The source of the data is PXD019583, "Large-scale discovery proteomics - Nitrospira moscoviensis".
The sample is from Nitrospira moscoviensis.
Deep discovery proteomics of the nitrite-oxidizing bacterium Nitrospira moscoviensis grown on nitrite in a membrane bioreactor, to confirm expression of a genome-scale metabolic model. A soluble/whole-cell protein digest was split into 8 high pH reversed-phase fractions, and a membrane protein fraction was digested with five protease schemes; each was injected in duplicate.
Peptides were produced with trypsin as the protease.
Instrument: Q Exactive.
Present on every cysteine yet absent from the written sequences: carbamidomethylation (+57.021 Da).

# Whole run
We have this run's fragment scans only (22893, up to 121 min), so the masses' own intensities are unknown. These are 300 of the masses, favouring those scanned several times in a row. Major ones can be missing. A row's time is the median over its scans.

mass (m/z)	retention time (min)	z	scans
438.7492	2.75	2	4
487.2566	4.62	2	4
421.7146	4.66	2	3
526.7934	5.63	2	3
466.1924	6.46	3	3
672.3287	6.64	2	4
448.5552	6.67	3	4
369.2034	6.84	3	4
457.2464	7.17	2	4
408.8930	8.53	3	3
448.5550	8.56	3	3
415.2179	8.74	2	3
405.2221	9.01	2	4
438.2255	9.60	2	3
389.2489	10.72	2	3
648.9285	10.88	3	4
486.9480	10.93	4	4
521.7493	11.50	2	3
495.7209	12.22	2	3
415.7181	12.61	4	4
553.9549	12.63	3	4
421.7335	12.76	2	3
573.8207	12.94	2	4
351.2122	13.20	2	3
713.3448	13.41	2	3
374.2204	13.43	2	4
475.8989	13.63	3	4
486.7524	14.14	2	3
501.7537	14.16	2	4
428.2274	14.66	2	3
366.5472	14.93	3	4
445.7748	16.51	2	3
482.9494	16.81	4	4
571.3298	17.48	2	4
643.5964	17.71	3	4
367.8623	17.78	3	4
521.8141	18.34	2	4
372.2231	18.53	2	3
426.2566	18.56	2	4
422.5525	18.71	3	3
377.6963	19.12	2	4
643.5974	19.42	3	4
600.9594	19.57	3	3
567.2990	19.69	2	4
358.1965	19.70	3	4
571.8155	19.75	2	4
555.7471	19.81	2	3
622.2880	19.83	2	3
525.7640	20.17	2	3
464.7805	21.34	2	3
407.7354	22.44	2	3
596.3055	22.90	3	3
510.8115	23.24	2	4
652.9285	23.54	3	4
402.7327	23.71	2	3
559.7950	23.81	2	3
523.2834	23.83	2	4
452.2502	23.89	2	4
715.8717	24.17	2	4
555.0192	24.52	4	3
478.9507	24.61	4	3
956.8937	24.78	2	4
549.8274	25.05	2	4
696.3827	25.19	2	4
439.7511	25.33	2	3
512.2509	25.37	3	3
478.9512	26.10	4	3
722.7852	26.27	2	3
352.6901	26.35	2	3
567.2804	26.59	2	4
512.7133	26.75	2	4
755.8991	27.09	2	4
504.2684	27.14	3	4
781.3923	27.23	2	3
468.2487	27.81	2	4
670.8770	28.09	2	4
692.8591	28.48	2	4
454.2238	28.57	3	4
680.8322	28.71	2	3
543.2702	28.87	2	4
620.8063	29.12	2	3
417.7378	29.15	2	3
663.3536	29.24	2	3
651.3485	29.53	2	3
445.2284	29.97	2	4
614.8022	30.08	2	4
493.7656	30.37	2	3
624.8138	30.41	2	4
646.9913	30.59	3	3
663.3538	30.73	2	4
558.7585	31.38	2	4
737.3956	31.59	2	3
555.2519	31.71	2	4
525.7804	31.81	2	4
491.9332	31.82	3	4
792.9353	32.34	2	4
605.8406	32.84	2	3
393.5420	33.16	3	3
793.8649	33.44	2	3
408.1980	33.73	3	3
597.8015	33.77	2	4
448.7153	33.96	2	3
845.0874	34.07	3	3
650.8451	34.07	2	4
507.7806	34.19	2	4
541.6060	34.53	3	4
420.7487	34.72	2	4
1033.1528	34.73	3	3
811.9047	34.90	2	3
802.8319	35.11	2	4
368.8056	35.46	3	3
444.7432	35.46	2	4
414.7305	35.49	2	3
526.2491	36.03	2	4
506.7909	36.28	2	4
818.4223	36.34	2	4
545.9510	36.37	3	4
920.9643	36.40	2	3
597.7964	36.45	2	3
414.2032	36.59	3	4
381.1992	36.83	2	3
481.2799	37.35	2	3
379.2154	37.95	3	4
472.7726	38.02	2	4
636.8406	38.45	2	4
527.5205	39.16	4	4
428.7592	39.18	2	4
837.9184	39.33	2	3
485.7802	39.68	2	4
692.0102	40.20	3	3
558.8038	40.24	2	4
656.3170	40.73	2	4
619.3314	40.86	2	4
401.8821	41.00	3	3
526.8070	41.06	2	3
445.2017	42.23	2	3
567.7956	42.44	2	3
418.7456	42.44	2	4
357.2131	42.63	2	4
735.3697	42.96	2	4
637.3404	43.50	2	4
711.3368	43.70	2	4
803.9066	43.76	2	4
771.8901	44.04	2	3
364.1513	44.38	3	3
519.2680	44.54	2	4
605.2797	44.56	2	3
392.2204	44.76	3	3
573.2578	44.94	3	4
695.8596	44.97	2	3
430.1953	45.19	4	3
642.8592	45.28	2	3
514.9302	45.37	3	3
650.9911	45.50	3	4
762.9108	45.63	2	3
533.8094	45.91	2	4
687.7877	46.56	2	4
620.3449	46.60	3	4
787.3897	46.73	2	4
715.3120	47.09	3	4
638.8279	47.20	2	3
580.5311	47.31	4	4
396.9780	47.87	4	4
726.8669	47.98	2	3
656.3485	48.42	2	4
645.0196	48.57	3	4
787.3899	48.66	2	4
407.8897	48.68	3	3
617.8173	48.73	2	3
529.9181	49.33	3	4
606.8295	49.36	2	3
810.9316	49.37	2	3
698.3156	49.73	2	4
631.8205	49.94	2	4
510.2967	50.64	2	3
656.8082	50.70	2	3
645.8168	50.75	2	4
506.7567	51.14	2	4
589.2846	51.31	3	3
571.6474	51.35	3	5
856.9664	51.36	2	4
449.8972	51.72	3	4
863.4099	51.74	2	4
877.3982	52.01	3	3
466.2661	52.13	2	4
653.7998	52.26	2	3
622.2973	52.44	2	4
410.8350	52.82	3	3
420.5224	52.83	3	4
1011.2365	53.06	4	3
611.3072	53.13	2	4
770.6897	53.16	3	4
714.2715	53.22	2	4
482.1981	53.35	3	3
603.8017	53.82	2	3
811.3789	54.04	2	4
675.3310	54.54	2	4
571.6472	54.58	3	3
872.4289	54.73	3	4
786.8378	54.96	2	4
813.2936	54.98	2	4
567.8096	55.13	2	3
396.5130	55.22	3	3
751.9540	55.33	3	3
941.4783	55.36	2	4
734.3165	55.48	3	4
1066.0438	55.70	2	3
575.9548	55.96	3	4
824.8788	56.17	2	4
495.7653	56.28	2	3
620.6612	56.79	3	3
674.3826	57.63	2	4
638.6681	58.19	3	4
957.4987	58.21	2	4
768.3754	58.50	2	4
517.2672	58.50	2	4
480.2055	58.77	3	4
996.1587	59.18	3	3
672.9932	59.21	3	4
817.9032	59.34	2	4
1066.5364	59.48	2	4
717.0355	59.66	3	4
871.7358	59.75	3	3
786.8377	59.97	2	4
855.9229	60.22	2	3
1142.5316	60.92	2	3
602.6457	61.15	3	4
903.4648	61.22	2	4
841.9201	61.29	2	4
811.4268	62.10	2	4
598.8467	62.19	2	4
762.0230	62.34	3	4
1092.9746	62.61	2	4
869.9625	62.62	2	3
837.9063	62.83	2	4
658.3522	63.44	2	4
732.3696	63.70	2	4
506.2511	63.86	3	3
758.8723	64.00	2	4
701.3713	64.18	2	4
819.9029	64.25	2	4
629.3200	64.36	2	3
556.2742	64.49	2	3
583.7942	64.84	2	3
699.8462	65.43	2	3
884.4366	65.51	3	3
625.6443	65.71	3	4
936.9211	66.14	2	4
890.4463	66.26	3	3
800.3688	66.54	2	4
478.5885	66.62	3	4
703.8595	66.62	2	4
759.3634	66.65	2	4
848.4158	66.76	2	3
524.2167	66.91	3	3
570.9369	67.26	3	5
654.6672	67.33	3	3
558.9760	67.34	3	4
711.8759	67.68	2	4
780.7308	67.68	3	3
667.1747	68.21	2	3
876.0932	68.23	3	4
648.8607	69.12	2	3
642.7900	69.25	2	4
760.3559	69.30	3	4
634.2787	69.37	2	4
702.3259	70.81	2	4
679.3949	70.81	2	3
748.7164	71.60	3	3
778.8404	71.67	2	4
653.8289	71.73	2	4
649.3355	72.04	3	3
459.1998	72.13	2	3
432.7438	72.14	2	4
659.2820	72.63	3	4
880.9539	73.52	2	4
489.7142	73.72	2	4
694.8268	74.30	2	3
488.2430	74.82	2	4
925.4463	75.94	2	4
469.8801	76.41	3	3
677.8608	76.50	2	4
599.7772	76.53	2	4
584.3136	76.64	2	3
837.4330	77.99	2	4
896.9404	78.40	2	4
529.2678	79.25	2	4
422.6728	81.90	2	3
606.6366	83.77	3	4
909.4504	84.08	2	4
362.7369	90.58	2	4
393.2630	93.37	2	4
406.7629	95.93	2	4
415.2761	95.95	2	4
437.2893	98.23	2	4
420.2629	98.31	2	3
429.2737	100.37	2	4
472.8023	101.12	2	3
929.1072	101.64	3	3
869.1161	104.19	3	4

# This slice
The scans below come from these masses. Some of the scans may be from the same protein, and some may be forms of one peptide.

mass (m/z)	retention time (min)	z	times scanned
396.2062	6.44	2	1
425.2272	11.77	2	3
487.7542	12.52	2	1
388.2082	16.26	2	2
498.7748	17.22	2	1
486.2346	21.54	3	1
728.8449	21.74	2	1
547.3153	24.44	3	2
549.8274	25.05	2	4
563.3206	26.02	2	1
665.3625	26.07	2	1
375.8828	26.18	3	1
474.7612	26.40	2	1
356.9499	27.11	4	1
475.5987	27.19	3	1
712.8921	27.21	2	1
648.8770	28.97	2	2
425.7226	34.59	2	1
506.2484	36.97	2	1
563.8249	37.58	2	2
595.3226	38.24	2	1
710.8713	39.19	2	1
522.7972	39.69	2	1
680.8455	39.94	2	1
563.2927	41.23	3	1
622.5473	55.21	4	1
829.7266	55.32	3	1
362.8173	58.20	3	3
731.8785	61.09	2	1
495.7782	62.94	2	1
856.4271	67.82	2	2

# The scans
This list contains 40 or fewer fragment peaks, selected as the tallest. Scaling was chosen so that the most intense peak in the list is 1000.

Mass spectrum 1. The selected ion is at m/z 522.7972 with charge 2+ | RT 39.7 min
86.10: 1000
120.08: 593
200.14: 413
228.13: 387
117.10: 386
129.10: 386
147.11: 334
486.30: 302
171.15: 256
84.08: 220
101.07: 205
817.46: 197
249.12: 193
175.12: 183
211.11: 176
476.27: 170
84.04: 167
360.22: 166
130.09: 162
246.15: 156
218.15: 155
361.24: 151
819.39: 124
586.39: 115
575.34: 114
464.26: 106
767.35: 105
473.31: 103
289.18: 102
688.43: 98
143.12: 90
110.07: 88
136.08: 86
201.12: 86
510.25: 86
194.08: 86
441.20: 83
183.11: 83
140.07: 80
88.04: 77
Candidate sequences:
- VQELVDTLK (prob. 99%)
Assigned peaks: Imm-E-H2O = 84.04, Imm-K-NH3 = 84.08, Imm-L/I = 86.10, Imm-D = 88.04, Imm-Q = 101.07, y1-H2O = 129.10, y1-NH3 = 130.09, y1 = 147.11, a2 = 200.14, b2-NH3 = 211.11, b2 = 228.13, y3 = 361.24, y8-H2O^2 = 464.26, y4 = 476.27, y5 = 575.34, y7 = 817.46
Likely also present: QTDLLIAAAK [z=2] - y2 = 218.15, y3 = 289.18, y4 = 360.22, y5 = 473.31, y6 = 586.39

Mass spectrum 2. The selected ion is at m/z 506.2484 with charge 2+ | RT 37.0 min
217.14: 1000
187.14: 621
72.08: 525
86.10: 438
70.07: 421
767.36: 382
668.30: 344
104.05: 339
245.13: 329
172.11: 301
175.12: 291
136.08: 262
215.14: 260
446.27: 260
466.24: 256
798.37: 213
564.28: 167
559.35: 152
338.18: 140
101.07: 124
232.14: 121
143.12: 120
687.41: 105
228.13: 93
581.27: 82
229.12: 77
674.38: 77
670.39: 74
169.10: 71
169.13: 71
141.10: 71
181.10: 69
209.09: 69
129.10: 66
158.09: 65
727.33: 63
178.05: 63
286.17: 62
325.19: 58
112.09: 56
Candidate sequences:
- MLVSDYAGR (prob. 99%)
Assigned peaks: Imm-V = 72.08, Imm-L/I = 86.10, Imm-M = 104.05, Imm-R-NH3 = 112.09, Imm-Y = 136.08, y1-NH3 = 158.09, y1 = 175.12, a2 = 217.14, y2 = 232.14, b2 = 245.13, y4 = 466.24, y5 = 581.27, y6 = 668.30, y7 = 767.36

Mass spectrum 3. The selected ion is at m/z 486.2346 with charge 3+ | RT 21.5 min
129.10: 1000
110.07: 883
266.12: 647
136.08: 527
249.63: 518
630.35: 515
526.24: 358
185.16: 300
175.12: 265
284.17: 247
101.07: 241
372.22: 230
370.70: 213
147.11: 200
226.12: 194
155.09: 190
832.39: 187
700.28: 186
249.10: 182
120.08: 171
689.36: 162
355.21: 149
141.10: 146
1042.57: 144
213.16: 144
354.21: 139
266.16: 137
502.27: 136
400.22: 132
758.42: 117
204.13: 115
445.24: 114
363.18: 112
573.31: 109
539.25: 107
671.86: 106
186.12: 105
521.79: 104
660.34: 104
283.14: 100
Candidate sequences:
- HQPYVGDSAFAHK (prob. 99%)
Assigned peaks: Imm-Q = 101.07, Imm-H = 110.07, Imm-F = 120.08, y1-H2O = 129.10, Imm-Y = 136.08, y1 = 147.11, internal-QP = 226.12, b2-NH3 = 249.10, b2 = 266.12, y2-H2O = 266.16, y2 = 284.17, y3 = 355.21, b3 = 363.18, y4 = 502.27, b4 = 526.24, y10-NH3^2 = 539.25, y5 = 573.31, y6 = 660.34, y8 = 832.39

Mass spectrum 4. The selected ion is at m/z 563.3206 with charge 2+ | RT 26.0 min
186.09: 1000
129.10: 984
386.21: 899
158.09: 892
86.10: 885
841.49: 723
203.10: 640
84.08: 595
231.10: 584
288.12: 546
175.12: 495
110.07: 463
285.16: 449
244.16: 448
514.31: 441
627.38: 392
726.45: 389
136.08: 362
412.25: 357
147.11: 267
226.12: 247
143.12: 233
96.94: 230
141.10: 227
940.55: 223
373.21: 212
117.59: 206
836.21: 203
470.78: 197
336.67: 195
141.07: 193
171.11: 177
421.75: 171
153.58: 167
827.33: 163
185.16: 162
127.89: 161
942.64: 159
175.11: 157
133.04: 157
Candidate sequences:
- NAVDVLKPGGR (prob. 99%)
Assigned peaks: Imm-K-NH3 = 84.08, Imm-L/I = 86.10, internal-AV-CO = 143.12, a2 = 158.09, internal-AV = 171.11, y1 = 175.12, b2 = 186.09, b3 = 285.16, y4 = 386.21, y9^2 = 470.78, y5 = 514.31, y6 = 627.38, y7 = 726.45, y8 = 841.49, y9 = 940.55

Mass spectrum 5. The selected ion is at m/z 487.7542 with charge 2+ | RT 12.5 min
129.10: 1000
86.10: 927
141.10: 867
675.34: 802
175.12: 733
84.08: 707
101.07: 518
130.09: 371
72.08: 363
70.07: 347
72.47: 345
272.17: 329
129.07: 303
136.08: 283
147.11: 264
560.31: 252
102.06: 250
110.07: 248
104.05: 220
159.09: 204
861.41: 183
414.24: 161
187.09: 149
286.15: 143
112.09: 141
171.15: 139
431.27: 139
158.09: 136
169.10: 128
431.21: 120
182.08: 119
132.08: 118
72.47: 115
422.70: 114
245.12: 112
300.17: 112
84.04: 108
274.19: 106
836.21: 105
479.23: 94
Candidate sequences:
- LWDEQKR (prob. 99%)
Assigned peaks: Imm-E-H2O = 84.04, Imm-K-NH3 = 84.08, Imm-L/I = 86.10, Imm-Q = 101.07, Imm-E = 102.06, Imm-R-NH3 = 112.09, y1-NH3 = 158.09, Imm-W = 159.09, y1 = 175.12, a2 = 272.17, b2 = 300.17, y3-NH3 = 414.24, y6-NH3^2 = 422.70, y6^2 = 431.21, y3 = 431.27, parent-NH3^2 = 479.23, y4 = 560.31, y5 = 675.34, y6 = 861.41

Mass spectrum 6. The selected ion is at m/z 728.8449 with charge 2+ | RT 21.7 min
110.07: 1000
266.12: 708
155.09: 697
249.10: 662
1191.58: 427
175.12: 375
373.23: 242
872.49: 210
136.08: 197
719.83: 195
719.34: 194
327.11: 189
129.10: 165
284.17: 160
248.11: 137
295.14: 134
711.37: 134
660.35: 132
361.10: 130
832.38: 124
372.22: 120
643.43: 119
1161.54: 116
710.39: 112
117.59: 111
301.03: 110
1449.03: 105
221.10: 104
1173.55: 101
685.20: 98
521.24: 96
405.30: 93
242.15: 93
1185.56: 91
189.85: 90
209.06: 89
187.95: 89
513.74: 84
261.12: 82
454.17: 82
The same neutral mass as scan 3, at another charge and at about the same time. Shared peaks include that scan's b2, y2, y6 and y8.
Candidate sequences:
- HQPYVGDSAFAHK (prob. 90%)
Assigned peaks: Imm-H = 110.07, y1-H2O = 129.10, Imm-Y = 136.08, b2-H2O = 248.11, b2-NH3 = 249.10, internal-PY = 261.12, b2 = 266.12, y2 = 284.17, y6 = 660.35, y8 = 832.38, y11 = 1191.58

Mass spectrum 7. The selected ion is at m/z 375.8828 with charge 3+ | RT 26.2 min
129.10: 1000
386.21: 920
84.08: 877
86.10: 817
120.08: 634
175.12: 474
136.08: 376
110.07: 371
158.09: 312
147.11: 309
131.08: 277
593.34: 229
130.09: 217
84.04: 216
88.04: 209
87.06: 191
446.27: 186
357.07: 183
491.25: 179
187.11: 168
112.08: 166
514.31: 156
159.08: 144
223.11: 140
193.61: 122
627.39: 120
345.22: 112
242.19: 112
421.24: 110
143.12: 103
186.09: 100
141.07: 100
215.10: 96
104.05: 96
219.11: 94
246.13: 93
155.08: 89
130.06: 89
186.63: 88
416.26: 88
Same neutral mass as scan 4, in a different charge state and at about the same time. Recurring here: scan 4's b2, y1, y4, y5 and y6.
Candidate sequences:
- NAVDVLKPGGR (prob. 99%)
Assigned peaks: Imm-K-NH3 = 84.08, Imm-L/I = 86.10, a1 = 87.06, Imm-D = 88.04, a2 = 158.09, y1 = 175.12, b2 = 186.09, y4^2 = 193.61, y4 = 386.21, y8^2 = 421.24, y5 = 514.31, y6 = 627.39

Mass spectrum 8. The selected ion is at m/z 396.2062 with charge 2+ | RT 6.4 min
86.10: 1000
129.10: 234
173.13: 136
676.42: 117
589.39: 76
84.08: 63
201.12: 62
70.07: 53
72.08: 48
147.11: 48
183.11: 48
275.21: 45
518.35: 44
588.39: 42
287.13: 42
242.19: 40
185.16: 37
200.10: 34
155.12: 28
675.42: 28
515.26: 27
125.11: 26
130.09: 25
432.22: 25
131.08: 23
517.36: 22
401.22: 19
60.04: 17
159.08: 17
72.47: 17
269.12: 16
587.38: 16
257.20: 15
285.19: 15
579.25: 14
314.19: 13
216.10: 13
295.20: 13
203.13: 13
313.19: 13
Candidate sequences:
- VLM(ox)GAER (prob. 85%)
Assigned peaks: Imm-V = 72.08, Imm-L/I = 86.10, a2 = 185.16, y2-NH3 = 287.13, y4 = 432.22, y5-CH4SO = 515.26, y5 = 579.25

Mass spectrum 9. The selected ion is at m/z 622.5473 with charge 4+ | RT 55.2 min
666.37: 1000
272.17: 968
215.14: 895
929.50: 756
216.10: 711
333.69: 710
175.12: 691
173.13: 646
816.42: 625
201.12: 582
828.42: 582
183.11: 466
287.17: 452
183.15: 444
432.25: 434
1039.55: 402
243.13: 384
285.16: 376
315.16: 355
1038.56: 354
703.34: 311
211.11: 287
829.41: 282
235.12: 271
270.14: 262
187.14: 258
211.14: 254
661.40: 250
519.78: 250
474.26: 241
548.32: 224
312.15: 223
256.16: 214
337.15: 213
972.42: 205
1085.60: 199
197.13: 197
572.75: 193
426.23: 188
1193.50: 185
Candidate sequences:
- LESLADPSHIGDIDENDPHSVAR (prob. 60%)
Assigned peaks: y1 = 175.12, a2 = 215.14, b2 = 243.13, y5^2 = 285.16, b3-H2O = 312.15, y6^2 = 333.69, y4 = 432.25, y6 = 666.37

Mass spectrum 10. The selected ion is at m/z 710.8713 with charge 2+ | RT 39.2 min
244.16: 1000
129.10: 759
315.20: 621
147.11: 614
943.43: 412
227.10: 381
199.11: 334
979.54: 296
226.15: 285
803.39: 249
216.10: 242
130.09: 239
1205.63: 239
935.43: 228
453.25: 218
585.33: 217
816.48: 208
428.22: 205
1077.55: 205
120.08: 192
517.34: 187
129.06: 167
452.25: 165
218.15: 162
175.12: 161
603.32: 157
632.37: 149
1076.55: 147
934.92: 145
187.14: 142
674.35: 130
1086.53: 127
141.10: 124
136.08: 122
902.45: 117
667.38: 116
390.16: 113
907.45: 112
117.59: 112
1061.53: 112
Candidate sequences:
- TNPEYALDTIRK (prob. 99%)
Assigned peaks: y1-H2O = 129.10, y1-NH3 = 130.09, Imm-Y = 136.08, y1 = 147.11, b2 = 216.10, internal-PEY = 390.16, y4 = 517.34, y10^2 = 603.32, y5 = 632.37, y7 = 816.48, y8 = 979.54, y10 = 1205.63

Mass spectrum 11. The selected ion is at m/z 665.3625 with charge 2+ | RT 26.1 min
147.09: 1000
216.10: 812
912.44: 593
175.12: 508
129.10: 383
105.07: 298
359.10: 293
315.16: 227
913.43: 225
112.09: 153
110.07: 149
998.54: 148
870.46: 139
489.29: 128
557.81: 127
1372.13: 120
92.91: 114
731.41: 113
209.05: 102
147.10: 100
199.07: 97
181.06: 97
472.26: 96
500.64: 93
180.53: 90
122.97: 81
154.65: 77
Candidate sequences:
- SQVQGVLEASRR (prob. 90%)
Assigned peaks: Imm-R-NH3 = 112.09, y1 = 175.12, b2-NH3 = 199.07, b2 = 216.10, b3 = 315.16, y4-NH3 = 472.26, y4 = 489.29, y10^2 = 557.81, y6 = 731.41, y9-NH3 = 998.54

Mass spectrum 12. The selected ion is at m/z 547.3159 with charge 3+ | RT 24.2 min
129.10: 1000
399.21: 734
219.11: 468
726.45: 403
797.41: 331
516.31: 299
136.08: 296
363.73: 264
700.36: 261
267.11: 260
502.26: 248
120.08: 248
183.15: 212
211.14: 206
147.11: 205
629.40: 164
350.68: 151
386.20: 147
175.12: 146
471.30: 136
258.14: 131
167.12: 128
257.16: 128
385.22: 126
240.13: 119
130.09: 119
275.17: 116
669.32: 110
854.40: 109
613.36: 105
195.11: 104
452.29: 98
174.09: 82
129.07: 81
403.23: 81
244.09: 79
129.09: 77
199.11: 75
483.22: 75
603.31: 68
Candidate sequences:
- KLNEKEATPLLQQK (prob. 99%)
Assigned peaks: y1-H2O = 129.10, y1-NH3 = 130.09, y1 = 147.11, y2-H2O = 257.16, y2-NH3 = 258.14, y2 = 275.17, y6^2 = 363.73, y3-H2O = 385.22, y3-NH3 = 386.20, y3 = 403.23, internal-PLLQ = 452.29, y4 = 516.31, b5 = 613.36, y5 = 629.40, y6 = 726.45

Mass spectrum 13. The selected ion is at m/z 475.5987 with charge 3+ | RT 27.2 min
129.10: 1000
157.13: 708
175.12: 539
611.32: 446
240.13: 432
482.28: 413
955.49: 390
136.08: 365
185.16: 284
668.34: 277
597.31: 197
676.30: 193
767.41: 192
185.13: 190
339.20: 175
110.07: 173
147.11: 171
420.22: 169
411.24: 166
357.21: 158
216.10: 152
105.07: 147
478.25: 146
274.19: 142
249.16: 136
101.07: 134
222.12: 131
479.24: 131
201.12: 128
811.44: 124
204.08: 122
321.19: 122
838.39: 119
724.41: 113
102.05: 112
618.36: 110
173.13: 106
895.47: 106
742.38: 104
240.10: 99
Candidate sequences:
- EKVIGSSLEAHVR (prob. 99%)
Assigned peaks: a1 = 102.05, Imm-H = 110.07, y1 = 175.12, b2-H2O = 240.13, y2 = 274.19, b3-H2O = 339.20, b3 = 357.21, y3 = 411.24, y9^2 = 478.25, y4 = 482.28, y5 = 611.32, y6 = 724.41, y7 = 811.44, y9 = 955.49
Likely also present: ALSQQQVAGHLDR [z=3] - b2 = 185.13, y5 = 597.31, y6 = 668.34, y7 = 767.41, y8 = 895.47

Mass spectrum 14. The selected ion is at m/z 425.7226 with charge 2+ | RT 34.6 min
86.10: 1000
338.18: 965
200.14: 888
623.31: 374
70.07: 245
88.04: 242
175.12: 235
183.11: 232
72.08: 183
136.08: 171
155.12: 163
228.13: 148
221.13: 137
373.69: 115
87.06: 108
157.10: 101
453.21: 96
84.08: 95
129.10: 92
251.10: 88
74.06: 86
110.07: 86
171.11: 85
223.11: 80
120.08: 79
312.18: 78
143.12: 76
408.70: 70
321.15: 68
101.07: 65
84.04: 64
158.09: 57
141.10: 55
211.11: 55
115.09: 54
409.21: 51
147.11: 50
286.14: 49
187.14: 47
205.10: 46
Candidate sequences:
- NLGIDYR (prob. 98%)
Assigned peaks: Imm-L/I = 86.10, a1 = 87.06, Imm-D = 88.04, Imm-Y = 136.08, internal-LG-CO = 143.12, y1-NH3 = 158.09, internal-LG = 171.11, y1 = 175.12, a2 = 200.14, b2-NH3 = 211.11, b2 = 228.13, internal-GID = 286.14, y2-NH3 = 321.15, y2 = 338.18, y3 = 453.21, y5 = 623.31

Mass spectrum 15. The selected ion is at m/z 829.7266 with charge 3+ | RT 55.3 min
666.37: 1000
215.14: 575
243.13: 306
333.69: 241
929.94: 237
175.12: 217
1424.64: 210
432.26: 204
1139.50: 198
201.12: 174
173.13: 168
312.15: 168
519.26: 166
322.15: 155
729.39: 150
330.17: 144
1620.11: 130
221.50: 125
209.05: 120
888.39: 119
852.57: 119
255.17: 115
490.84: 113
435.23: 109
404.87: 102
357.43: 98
Candidate sequences:
- LESLADPSHIGDIDENDPHSVAR (prob. 90%)
Assigned peaks: internal-SL-CO = 173.13, y1 = 175.12, internal-SL = 201.12, a2 = 215.14, b2 = 243.13, b3-H2O = 312.15, internal-PSH = 322.15, b3 = 330.17, y6^2 = 333.69, y4 = 432.26, internal-PSHI = 435.23, y6 = 666.37, y17^2 = 929.94, y10 = 1139.50, y13 = 1424.64

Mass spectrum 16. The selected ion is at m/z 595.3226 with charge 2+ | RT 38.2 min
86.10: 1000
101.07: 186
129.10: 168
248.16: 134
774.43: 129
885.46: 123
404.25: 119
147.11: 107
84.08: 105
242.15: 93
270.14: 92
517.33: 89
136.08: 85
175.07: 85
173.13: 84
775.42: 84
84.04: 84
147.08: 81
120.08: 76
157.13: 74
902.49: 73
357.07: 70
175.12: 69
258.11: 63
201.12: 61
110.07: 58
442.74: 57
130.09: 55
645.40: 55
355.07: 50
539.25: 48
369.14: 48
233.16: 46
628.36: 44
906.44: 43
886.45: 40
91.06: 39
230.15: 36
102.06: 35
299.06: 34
Candidate sequences:
- SSIQEQLGVTK (prob. 99%)
Assigned peaks: Imm-E-H2O = 84.04, Imm-K-NH3 = 84.08, Imm-L/I = 86.10, Imm-Q = 101.07, Imm-E = 102.06, y1-H2O = 129.10, y1-NH3 = 130.09, a2 = 147.08, y1 = 147.11, internal-SI-CO = 173.13, b2 = 175.07, internal-SI = 201.12, y2-H2O = 230.15, internal-IQ = 242.15, y2 = 248.16, internal-QE = 258.11, b3-H2O = 270.14, y4 = 404.25, y8-H2O^2 = 442.74, y5 = 517.33, y6-NH3 = 628.36, y6 = 645.40, y7 = 774.43, y8-NH3 = 885.46, y8 = 902.49

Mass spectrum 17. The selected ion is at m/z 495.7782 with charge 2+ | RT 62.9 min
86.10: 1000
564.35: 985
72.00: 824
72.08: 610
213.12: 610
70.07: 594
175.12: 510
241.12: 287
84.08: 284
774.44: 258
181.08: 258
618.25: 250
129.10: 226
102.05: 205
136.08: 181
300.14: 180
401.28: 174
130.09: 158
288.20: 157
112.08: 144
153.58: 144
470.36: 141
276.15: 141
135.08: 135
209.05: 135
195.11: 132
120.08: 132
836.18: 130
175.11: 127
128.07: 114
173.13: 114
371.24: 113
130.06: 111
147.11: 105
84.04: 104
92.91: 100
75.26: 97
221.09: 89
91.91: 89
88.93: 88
Candidate sequences: not identified

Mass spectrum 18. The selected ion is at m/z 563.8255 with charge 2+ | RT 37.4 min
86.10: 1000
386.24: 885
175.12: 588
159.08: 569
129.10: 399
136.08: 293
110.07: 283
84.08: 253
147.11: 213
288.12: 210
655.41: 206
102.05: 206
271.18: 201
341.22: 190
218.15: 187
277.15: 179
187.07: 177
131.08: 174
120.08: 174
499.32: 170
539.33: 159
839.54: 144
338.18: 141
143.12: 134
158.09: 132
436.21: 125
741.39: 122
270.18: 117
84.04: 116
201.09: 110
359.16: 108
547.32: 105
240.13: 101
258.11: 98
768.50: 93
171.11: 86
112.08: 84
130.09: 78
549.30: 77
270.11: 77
Candidate sequences:
- TGEALK(fo)IPAAK (prob. 90%)
Assigned peaks: Imm-E-H2O = 84.04, Imm-K-NH3 = 84.08, Imm-L/I = 86.10, Imm-E = 102.05, y1-H2O = 129.10, y1-NH3 = 130.09, a2 = 131.08, y1 = 147.11, b2 = 159.08, internal-GE = 187.07, internal-EA = 201.09, y2 = 218.15, internal-PAA = 240.13, internal-GEA = 258.11, b3-H2O = 270.11, internal-LK(fo) = 270.18, y3-H2O = 271.18, b3 = 288.12, internal-ALK(fo) = 341.22, b4 = 359.16, y4 = 386.24, y5 = 499.32, y6 = 655.41, y7 = 768.50, y8 = 839.54

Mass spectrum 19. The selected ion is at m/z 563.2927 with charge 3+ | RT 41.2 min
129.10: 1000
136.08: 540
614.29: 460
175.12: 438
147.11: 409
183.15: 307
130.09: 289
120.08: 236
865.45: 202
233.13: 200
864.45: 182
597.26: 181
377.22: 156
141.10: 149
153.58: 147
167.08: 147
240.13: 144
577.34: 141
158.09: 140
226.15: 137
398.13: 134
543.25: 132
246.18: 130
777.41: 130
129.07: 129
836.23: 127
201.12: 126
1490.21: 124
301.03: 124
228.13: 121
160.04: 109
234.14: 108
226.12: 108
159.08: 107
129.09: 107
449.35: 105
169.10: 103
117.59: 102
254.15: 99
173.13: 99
Candidate sequences:
- KQDNGAPLSEATVMVK (prob. 99%)
Assigned peaks: b2-H2O^2 = 120.08, y1-H2O = 129.10, y1-NH3 = 130.09, y1 = 147.11, internal-GAP = 226.12, b2-NH3 = 240.13, y2 = 246.18, y3 = 377.22, b5 = 543.25, y5 = 577.34, b6-NH3 = 597.26, b6 = 614.29, y7 = 777.41, y8 = 864.45, y8+i = 865.45

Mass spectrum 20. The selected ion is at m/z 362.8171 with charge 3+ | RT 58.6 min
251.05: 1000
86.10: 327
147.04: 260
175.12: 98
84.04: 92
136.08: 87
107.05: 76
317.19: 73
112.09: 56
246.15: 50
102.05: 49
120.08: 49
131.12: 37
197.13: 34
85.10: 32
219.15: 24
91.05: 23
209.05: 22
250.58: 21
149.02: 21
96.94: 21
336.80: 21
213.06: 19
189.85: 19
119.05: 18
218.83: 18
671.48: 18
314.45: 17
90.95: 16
Candidate sequences: no peptide assigned

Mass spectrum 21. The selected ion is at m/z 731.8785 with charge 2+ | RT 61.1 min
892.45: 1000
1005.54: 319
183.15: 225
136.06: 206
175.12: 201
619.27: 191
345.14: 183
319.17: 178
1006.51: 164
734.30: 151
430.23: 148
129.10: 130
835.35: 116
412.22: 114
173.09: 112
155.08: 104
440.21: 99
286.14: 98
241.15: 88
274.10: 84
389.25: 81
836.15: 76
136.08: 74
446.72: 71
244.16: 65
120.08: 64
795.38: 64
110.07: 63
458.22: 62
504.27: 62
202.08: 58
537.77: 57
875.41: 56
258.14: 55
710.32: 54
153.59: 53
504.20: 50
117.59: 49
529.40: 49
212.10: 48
Candidate sequences:
- ATDGILPYQDITR (prob. 99%)
Assigned peaks: Imm-Y = 136.08, b2-H2O = 155.08, b2 = 173.09, y1 = 175.12, internal-TDG = 274.10, internal-DGI = 286.14, b4 = 345.14, y3 = 389.25, a5 = 430.23, b5-H2O = 440.21, y7^2 = 446.72, b5 = 458.22, internal-PYQD = 504.20, y4 = 504.27, y7 = 892.45, y8 = 1005.54

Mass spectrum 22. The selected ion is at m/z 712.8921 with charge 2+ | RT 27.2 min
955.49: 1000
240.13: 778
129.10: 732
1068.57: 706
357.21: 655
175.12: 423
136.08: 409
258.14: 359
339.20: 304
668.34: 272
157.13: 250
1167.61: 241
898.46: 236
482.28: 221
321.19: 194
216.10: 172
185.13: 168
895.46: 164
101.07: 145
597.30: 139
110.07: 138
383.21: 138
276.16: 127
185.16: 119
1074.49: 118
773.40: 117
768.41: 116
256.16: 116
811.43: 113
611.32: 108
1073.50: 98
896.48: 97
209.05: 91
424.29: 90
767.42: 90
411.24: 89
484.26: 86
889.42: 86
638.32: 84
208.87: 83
Same neutral mass as scan 13, in a different charge state and at about the same time. Recurring here: that scan's b3, y1, y3, y4, y5, y7 and y9.
Candidate sequences:
- EKVIGSSLEAHVR (prob. 99%)
Assigned peaks: Imm-H = 110.07, y1 = 175.12, b2-H2O = 240.13, b2 = 258.14, b3-H2O = 339.20, b3 = 357.21, y3 = 411.24, y4 = 482.28, y5 = 611.32, y7 = 811.43, y8 = 898.46, y9 = 955.49, y10 = 1068.57

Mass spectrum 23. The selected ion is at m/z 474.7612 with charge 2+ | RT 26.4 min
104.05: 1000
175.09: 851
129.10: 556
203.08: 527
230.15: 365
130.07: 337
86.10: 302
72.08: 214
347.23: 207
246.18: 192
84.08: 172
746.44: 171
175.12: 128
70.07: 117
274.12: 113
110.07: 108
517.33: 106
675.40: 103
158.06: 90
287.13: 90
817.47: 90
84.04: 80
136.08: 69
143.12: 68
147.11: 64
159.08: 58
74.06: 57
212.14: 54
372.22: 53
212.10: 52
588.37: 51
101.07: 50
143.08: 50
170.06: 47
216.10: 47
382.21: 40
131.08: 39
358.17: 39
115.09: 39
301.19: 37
Candidate sequences:
- MAASAGITKV (prob. 99%)
Assigned peaks: Imm-V = 72.08, Imm-T = 74.06, Imm-K-NH3 = 84.08, Imm-L/I = 86.10, Imm-M = 104.05, internal-AA-CO = 115.09, internal-AS-CO = 131.08, internal-AA = 143.08, internal-AS = 159.08, a2 = 175.09, b2 = 203.08, internal-TK-H2O = 212.14, internal-SAG = 216.10, internal-TK = 230.15, y2 = 246.18, b3 = 274.12, internal-ASAG = 287.13, y3 = 347.23, y5 = 517.33, y6 = 588.37, y7 = 675.40, y8 = 746.44, y9 = 817.47

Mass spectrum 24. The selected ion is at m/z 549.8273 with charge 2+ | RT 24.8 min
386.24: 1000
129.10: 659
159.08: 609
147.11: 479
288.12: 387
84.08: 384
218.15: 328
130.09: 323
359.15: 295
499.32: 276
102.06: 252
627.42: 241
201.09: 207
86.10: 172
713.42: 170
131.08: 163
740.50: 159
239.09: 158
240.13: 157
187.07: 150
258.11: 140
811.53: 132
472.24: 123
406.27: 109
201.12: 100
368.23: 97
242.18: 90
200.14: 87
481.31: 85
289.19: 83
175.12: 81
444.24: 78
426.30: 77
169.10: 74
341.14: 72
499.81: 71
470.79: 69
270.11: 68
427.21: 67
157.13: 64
Against scan 18, the neutral mass is about 28.00 Da lighter. Shared peaks include that scan's b2, b3, b4, y1, y2, y4 and y5. Moved by the same mass: that scan's y6 to 627.42, y7 to 740.50, y8 to 811.53.
Candidate sequences:
- TGEALKIPAAK (prob. 99%)
Assigned peaks: Imm-K-NH3 = 84.08, Imm-L/I = 86.10, Imm-E = 102.06, y1-H2O = 129.10, y1-NH3 = 130.09, a2 = 131.08, y1 = 147.11, b2 = 159.08, internal-PA = 169.10, internal-GE = 187.07, y2-H2O = 200.14, internal-EA = 201.09, y2-NH3 = 201.12, y2 = 218.15, internal-PAA = 240.13, internal-LK = 242.18, internal-GEA = 258.11, b3-H2O = 270.11, b3 = 288.12, y3 = 289.19, b4-H2O = 341.14, b4 = 359.15, y4-H2O = 368.23, y4 = 386.24, y8^2 = 406.27, internal-ALKI = 426.30, a5 = 444.24, y9^2 = 470.79, b5 = 472.24, y5 = 499.32, y6 = 627.42, b7 = 713.42, y7 = 740.50, y8 = 811.53

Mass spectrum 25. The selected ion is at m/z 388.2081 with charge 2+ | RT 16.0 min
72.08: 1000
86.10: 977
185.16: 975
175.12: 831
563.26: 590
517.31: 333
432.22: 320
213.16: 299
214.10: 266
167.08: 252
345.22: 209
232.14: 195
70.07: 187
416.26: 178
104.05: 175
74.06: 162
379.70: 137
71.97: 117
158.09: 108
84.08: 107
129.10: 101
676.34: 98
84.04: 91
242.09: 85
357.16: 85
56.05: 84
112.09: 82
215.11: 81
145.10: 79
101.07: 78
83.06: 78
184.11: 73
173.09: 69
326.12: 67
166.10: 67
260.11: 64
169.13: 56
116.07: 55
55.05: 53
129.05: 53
Candidate sequences:
- VLMGAER (prob. 95%)
Assigned peaks: Imm-V = 72.08, Imm-E-H2O = 84.04, Imm-L/I = 86.10, Imm-M = 104.05, Imm-R-NH3 = 112.09, y1-NH3 = 158.09, y1 = 175.12, a2 = 185.16, b2 = 213.16, internal-MGA = 260.11, y4 = 432.22, y5 = 563.26, y6 = 676.34

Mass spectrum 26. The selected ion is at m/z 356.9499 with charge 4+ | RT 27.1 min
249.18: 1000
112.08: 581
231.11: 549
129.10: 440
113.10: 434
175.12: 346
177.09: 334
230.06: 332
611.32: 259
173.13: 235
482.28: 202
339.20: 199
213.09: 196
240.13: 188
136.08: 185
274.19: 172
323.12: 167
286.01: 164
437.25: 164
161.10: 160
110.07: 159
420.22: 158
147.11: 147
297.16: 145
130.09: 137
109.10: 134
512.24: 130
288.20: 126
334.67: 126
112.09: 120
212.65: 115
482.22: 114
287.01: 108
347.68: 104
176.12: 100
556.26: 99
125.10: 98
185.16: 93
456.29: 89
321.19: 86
The same neutral mass as scan 22, in a different charge state and at about the same time. Shared peaks include that scan's y1, y4 and y5.
Candidate sequences:
- EKVIGSSLEAHVR (prob. 90%)
Assigned peaks: Imm-H = 110.07, Imm-R-NH3 = 112.09, y1 = 175.12, b2-H2O = 240.13, y2 = 274.19, y5-H2O^2 = 297.16, b3-H2O = 339.20, y4 = 482.28, y5 = 611.32

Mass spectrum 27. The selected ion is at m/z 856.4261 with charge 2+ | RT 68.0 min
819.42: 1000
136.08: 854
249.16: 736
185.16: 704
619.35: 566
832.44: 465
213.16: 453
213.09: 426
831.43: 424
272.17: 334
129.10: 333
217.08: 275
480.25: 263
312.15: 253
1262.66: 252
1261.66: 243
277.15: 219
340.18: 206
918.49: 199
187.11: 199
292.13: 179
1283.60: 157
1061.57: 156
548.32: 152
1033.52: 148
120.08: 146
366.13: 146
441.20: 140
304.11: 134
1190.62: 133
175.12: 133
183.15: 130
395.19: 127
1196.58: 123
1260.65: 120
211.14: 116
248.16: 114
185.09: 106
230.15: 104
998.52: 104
Candidate sequences:
- VLSESYDVPLETMTK (prob. 99%)
Assigned peaks: y1-H2O = 129.10, Imm-Y = 136.08, a2 = 185.16, b2 = 213.16, y2-H2O = 230.15, y2 = 248.16, internal-SES = 304.11, internal-DVP = 312.15, internal-PLE = 340.18, internal-SYD = 366.13, y4 = 480.25, y7 = 819.42, y8 = 918.49, y9 = 1033.52, y10 = 1196.58

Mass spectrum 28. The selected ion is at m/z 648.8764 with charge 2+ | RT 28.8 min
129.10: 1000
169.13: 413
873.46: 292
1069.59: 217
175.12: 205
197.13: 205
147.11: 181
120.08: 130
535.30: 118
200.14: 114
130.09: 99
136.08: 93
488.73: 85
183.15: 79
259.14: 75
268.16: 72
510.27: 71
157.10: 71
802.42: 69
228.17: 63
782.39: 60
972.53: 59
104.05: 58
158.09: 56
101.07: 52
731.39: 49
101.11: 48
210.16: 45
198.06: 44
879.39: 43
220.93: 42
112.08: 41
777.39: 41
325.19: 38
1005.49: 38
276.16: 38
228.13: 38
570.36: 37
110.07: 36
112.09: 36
Candidate sequences:
- KVPVAANVELEK (prob. 99%)
Assigned peaks: a1 = 101.11, y1-H2O = 129.10, y1-NH3 = 130.09, y1 = 147.11, b2-H2O = 210.16, b2 = 228.17, internal-PVA = 268.16, y10^2 = 535.30, y6 = 731.39, y7 = 802.42, y8 = 873.46, y9 = 972.53, y10 = 1069.59

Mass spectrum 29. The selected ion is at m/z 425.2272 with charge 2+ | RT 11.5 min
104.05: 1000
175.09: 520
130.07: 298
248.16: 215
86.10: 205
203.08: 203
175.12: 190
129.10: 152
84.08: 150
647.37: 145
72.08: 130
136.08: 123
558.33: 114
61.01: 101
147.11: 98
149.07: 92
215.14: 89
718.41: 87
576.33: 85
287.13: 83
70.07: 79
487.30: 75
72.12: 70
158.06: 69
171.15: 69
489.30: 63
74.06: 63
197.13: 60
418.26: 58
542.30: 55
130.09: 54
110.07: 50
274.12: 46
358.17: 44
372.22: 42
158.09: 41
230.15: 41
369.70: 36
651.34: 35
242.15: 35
Relative to scan 23, the neutral mass is about 99.07 Da lighter. Shared peaks include scan 23's b2 and b3. Shifted by that mass: scan 23's y2 to 147.11 (y1 here), y3 to 248.16 (y2 here), y5 to 418.26 (y4 here), y6 to 489.30 (y5 here), y7 to 576.33 (y6 here).
Candidate sequences:
- MAASAGITK (prob. 99%)
Assigned peaks: Imm-T = 74.06, Imm-K-NH3 = 84.08, Imm-L/I = 86.10, Imm-M = 104.05, y1-H2O = 129.10, y1-NH3 = 130.09, y1 = 147.11, a2 = 175.09, internal-IT-H2O = 197.13, b2 = 203.08, internal-IT = 215.14, y2-H2O = 230.15, internal-AGI = 242.15, y2 = 248.16, b3 = 274.12, internal-ASAG = 287.13, y4 = 418.26, y5 = 489.30, y6 = 576.33, y7 = 647.37, y8 = 718.41

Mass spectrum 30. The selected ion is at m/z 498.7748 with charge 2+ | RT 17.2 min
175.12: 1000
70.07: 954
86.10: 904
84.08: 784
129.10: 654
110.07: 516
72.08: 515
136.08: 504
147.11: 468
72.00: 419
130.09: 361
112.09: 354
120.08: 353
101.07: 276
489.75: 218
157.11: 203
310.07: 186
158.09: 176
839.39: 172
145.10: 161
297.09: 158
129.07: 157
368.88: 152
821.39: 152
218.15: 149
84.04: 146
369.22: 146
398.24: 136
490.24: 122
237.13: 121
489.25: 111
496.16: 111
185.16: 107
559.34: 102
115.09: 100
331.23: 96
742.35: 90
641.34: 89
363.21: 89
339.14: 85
Candidate sequences:
- NSHVIDLAK (prob. 99%)
Assigned peaks: Imm-V = 72.08, Imm-K-NH3 = 84.08, Imm-L/I = 86.10, Imm-H = 110.07, y1-H2O = 129.10, y1-NH3 = 130.09, y1 = 147.11, y2 = 218.15, y3 = 331.23, b3 = 339.14, y7^2 = 398.24, y5 = 559.34

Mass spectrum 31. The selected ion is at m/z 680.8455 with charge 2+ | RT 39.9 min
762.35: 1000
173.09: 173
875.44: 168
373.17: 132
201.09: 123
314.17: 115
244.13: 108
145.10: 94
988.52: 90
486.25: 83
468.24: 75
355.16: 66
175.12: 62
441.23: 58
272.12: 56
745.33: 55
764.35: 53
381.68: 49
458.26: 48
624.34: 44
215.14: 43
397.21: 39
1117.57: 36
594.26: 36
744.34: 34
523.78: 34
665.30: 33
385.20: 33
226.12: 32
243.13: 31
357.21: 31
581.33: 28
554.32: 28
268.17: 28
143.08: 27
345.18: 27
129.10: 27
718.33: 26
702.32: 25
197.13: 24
Candidate sequences:
- TAAELLPAGTTCR (prob. 99%)
Assigned peaks: internal-AA = 143.08, a2 = 145.10, b2 = 173.09, y1 = 175.12, internal-AE = 201.09, internal-EL-CO = 215.14, b3-H2O = 226.12, internal-EL = 243.13, b3 = 244.13, internal-AAE = 272.12, internal-AEL = 314.17, a4 = 345.18, b4-H2O = 355.16, b4 = 373.17, y7^2 = 381.68, internal-AAEL = 385.20, a5 = 458.26, b5-H2O = 468.24, b5 = 486.25, b6-H2O = 581.33, y5 = 594.26, y6 = 665.30, y7-H2O = 744.34, y7-NH3 = 745.33, y7 = 762.35, y8 = 875.44, y9 = 988.52, y10 = 1117.57

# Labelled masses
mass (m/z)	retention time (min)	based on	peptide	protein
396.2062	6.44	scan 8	VLM(ox)GAER	ftsH
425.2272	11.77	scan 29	MAASAGITK	hupB
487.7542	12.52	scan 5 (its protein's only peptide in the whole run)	LWDEQKR	Lipoprotein (A0A0K2GA76) (rests on one peptide)
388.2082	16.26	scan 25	VLMGAER	ftsH
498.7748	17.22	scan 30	NSHVIDLAK	Putative 2-deoxycytidine 5-triphosphate deaminase (A0A0K2GHY9)
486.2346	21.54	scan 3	HQPYVGDSAFAHK	Citramalate synthase (A0A0K2GIQ1)
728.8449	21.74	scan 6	HQPYVGDSAFAHK	Citramalate synthase (A0A0K2GIQ1)
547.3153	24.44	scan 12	KLNEKEATPLLQQK	Putative Lipoprotein, TraT related (A0A0K2GJT5)
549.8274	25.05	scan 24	TGEALKIPAAK	hupB
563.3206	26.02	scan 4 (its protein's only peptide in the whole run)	NAVDVLKPGGR	mraW (rests on one peptide)
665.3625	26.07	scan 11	SQVQGVLEASRR	ileS
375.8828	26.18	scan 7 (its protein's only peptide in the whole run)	NAVDVLKPGGR	mraW (rests on one peptide)
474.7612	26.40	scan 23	MAASAGITKV	hupB
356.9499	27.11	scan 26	EKVIGSSLEAHVR	ileS
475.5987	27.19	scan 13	EKVIGSSLEAHVR	ileS
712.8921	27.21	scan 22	EKVIGSSLEAHVR	ileS
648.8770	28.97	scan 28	KVPVAANVELEK	ftsH
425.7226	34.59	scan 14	NLGIDYR	Uncharacterized protein (A0A0K2GDA6)
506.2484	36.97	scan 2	MLVSDYAGR	Citramalate synthase (A0A0K2GIQ1)
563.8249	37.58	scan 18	TGEALK(fo)IPAAK	hupB
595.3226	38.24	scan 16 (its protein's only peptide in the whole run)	SSIQEQLGVTK	UDP-N-acetylglucosamine 2-epimerase-like protein (A0A0K2GFR0) (rests on one peptide)
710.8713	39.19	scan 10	TNPEYALDTIRK	Citramalate synthase (A0A0K2GIQ1)
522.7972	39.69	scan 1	VQELVDTLK	Citramalate synthase (A0A0K2GIQ1)
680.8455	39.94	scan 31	TAAELLPAGTTCR	ileS
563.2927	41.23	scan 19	KQDNGAPLSEATVMVK	Citramalate synthase (A0A0K2GIQ1)
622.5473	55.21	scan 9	LESLADPSHIGDIDENDPHSVAR (uncertain)	Putative Regulatory protein, FmdB family (A0A0K2G8X6), if the peptide is right
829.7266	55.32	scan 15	LESLADPSHIGDIDENDPHSVAR	Putative Regulatory protein, FmdB family (A0A0K2G8X6)
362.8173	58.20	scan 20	unlabelled	-
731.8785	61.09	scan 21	ATDGILPYQDITR	Putative 2-deoxycytidine 5-triphosphate deaminase (A0A0K2GHY9)
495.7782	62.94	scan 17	unlabelled	-
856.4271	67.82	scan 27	VLSESYDVPLETMTK	Uncharacterized protein (A0A0K2GDA6)

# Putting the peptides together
- Scans 1, 2, 3, 6, 10 and 19: 5 peptides of Citramalate synthase (NITMOv2_4464, A0A0K2GIQ1). These scans cover residues 153-164, 285-297, 326-334, 355-363 and 406-421 of its 520 residues.
- Scans 8, 25 and 28: 2 peptides of ATP-dependent zinc metalloprotease FtsH (ftsH, A0A0K2GB75). These scans cover residues 339-350 and 394-400 of its 603 residues.
- Scans 11, 13, 22, 26 and 31: 3 peptides of Isoleucine--tRNA ligase (ileS, A0A0K2G8W7). These scans cover residues 522-534 and 834-858 of its 937 residues.
- Scans 14 and 27: 2 peptides of Uncharacterized protein (NITMOv2_2441, A0A0K2GDA6). These scans cover residues 49-63 and 145-151 of its 284 residues.
- Scans 18, 23, 24 and 29: 3 peptides of HU, DNA-binding transcriptional regulator, beta subunit (hupB, A0A0K2G735). These scans cover residues 10-19 and 65-75 of its 90 residues.
- Scans 21 and 30: 2 peptides of Putative 2-deoxycytidine 5-triphosphate deaminase (NITMOv2_4080, A0A0K2GHY9). These scans cover residues 5-17 and 238-246 of its 384 residues.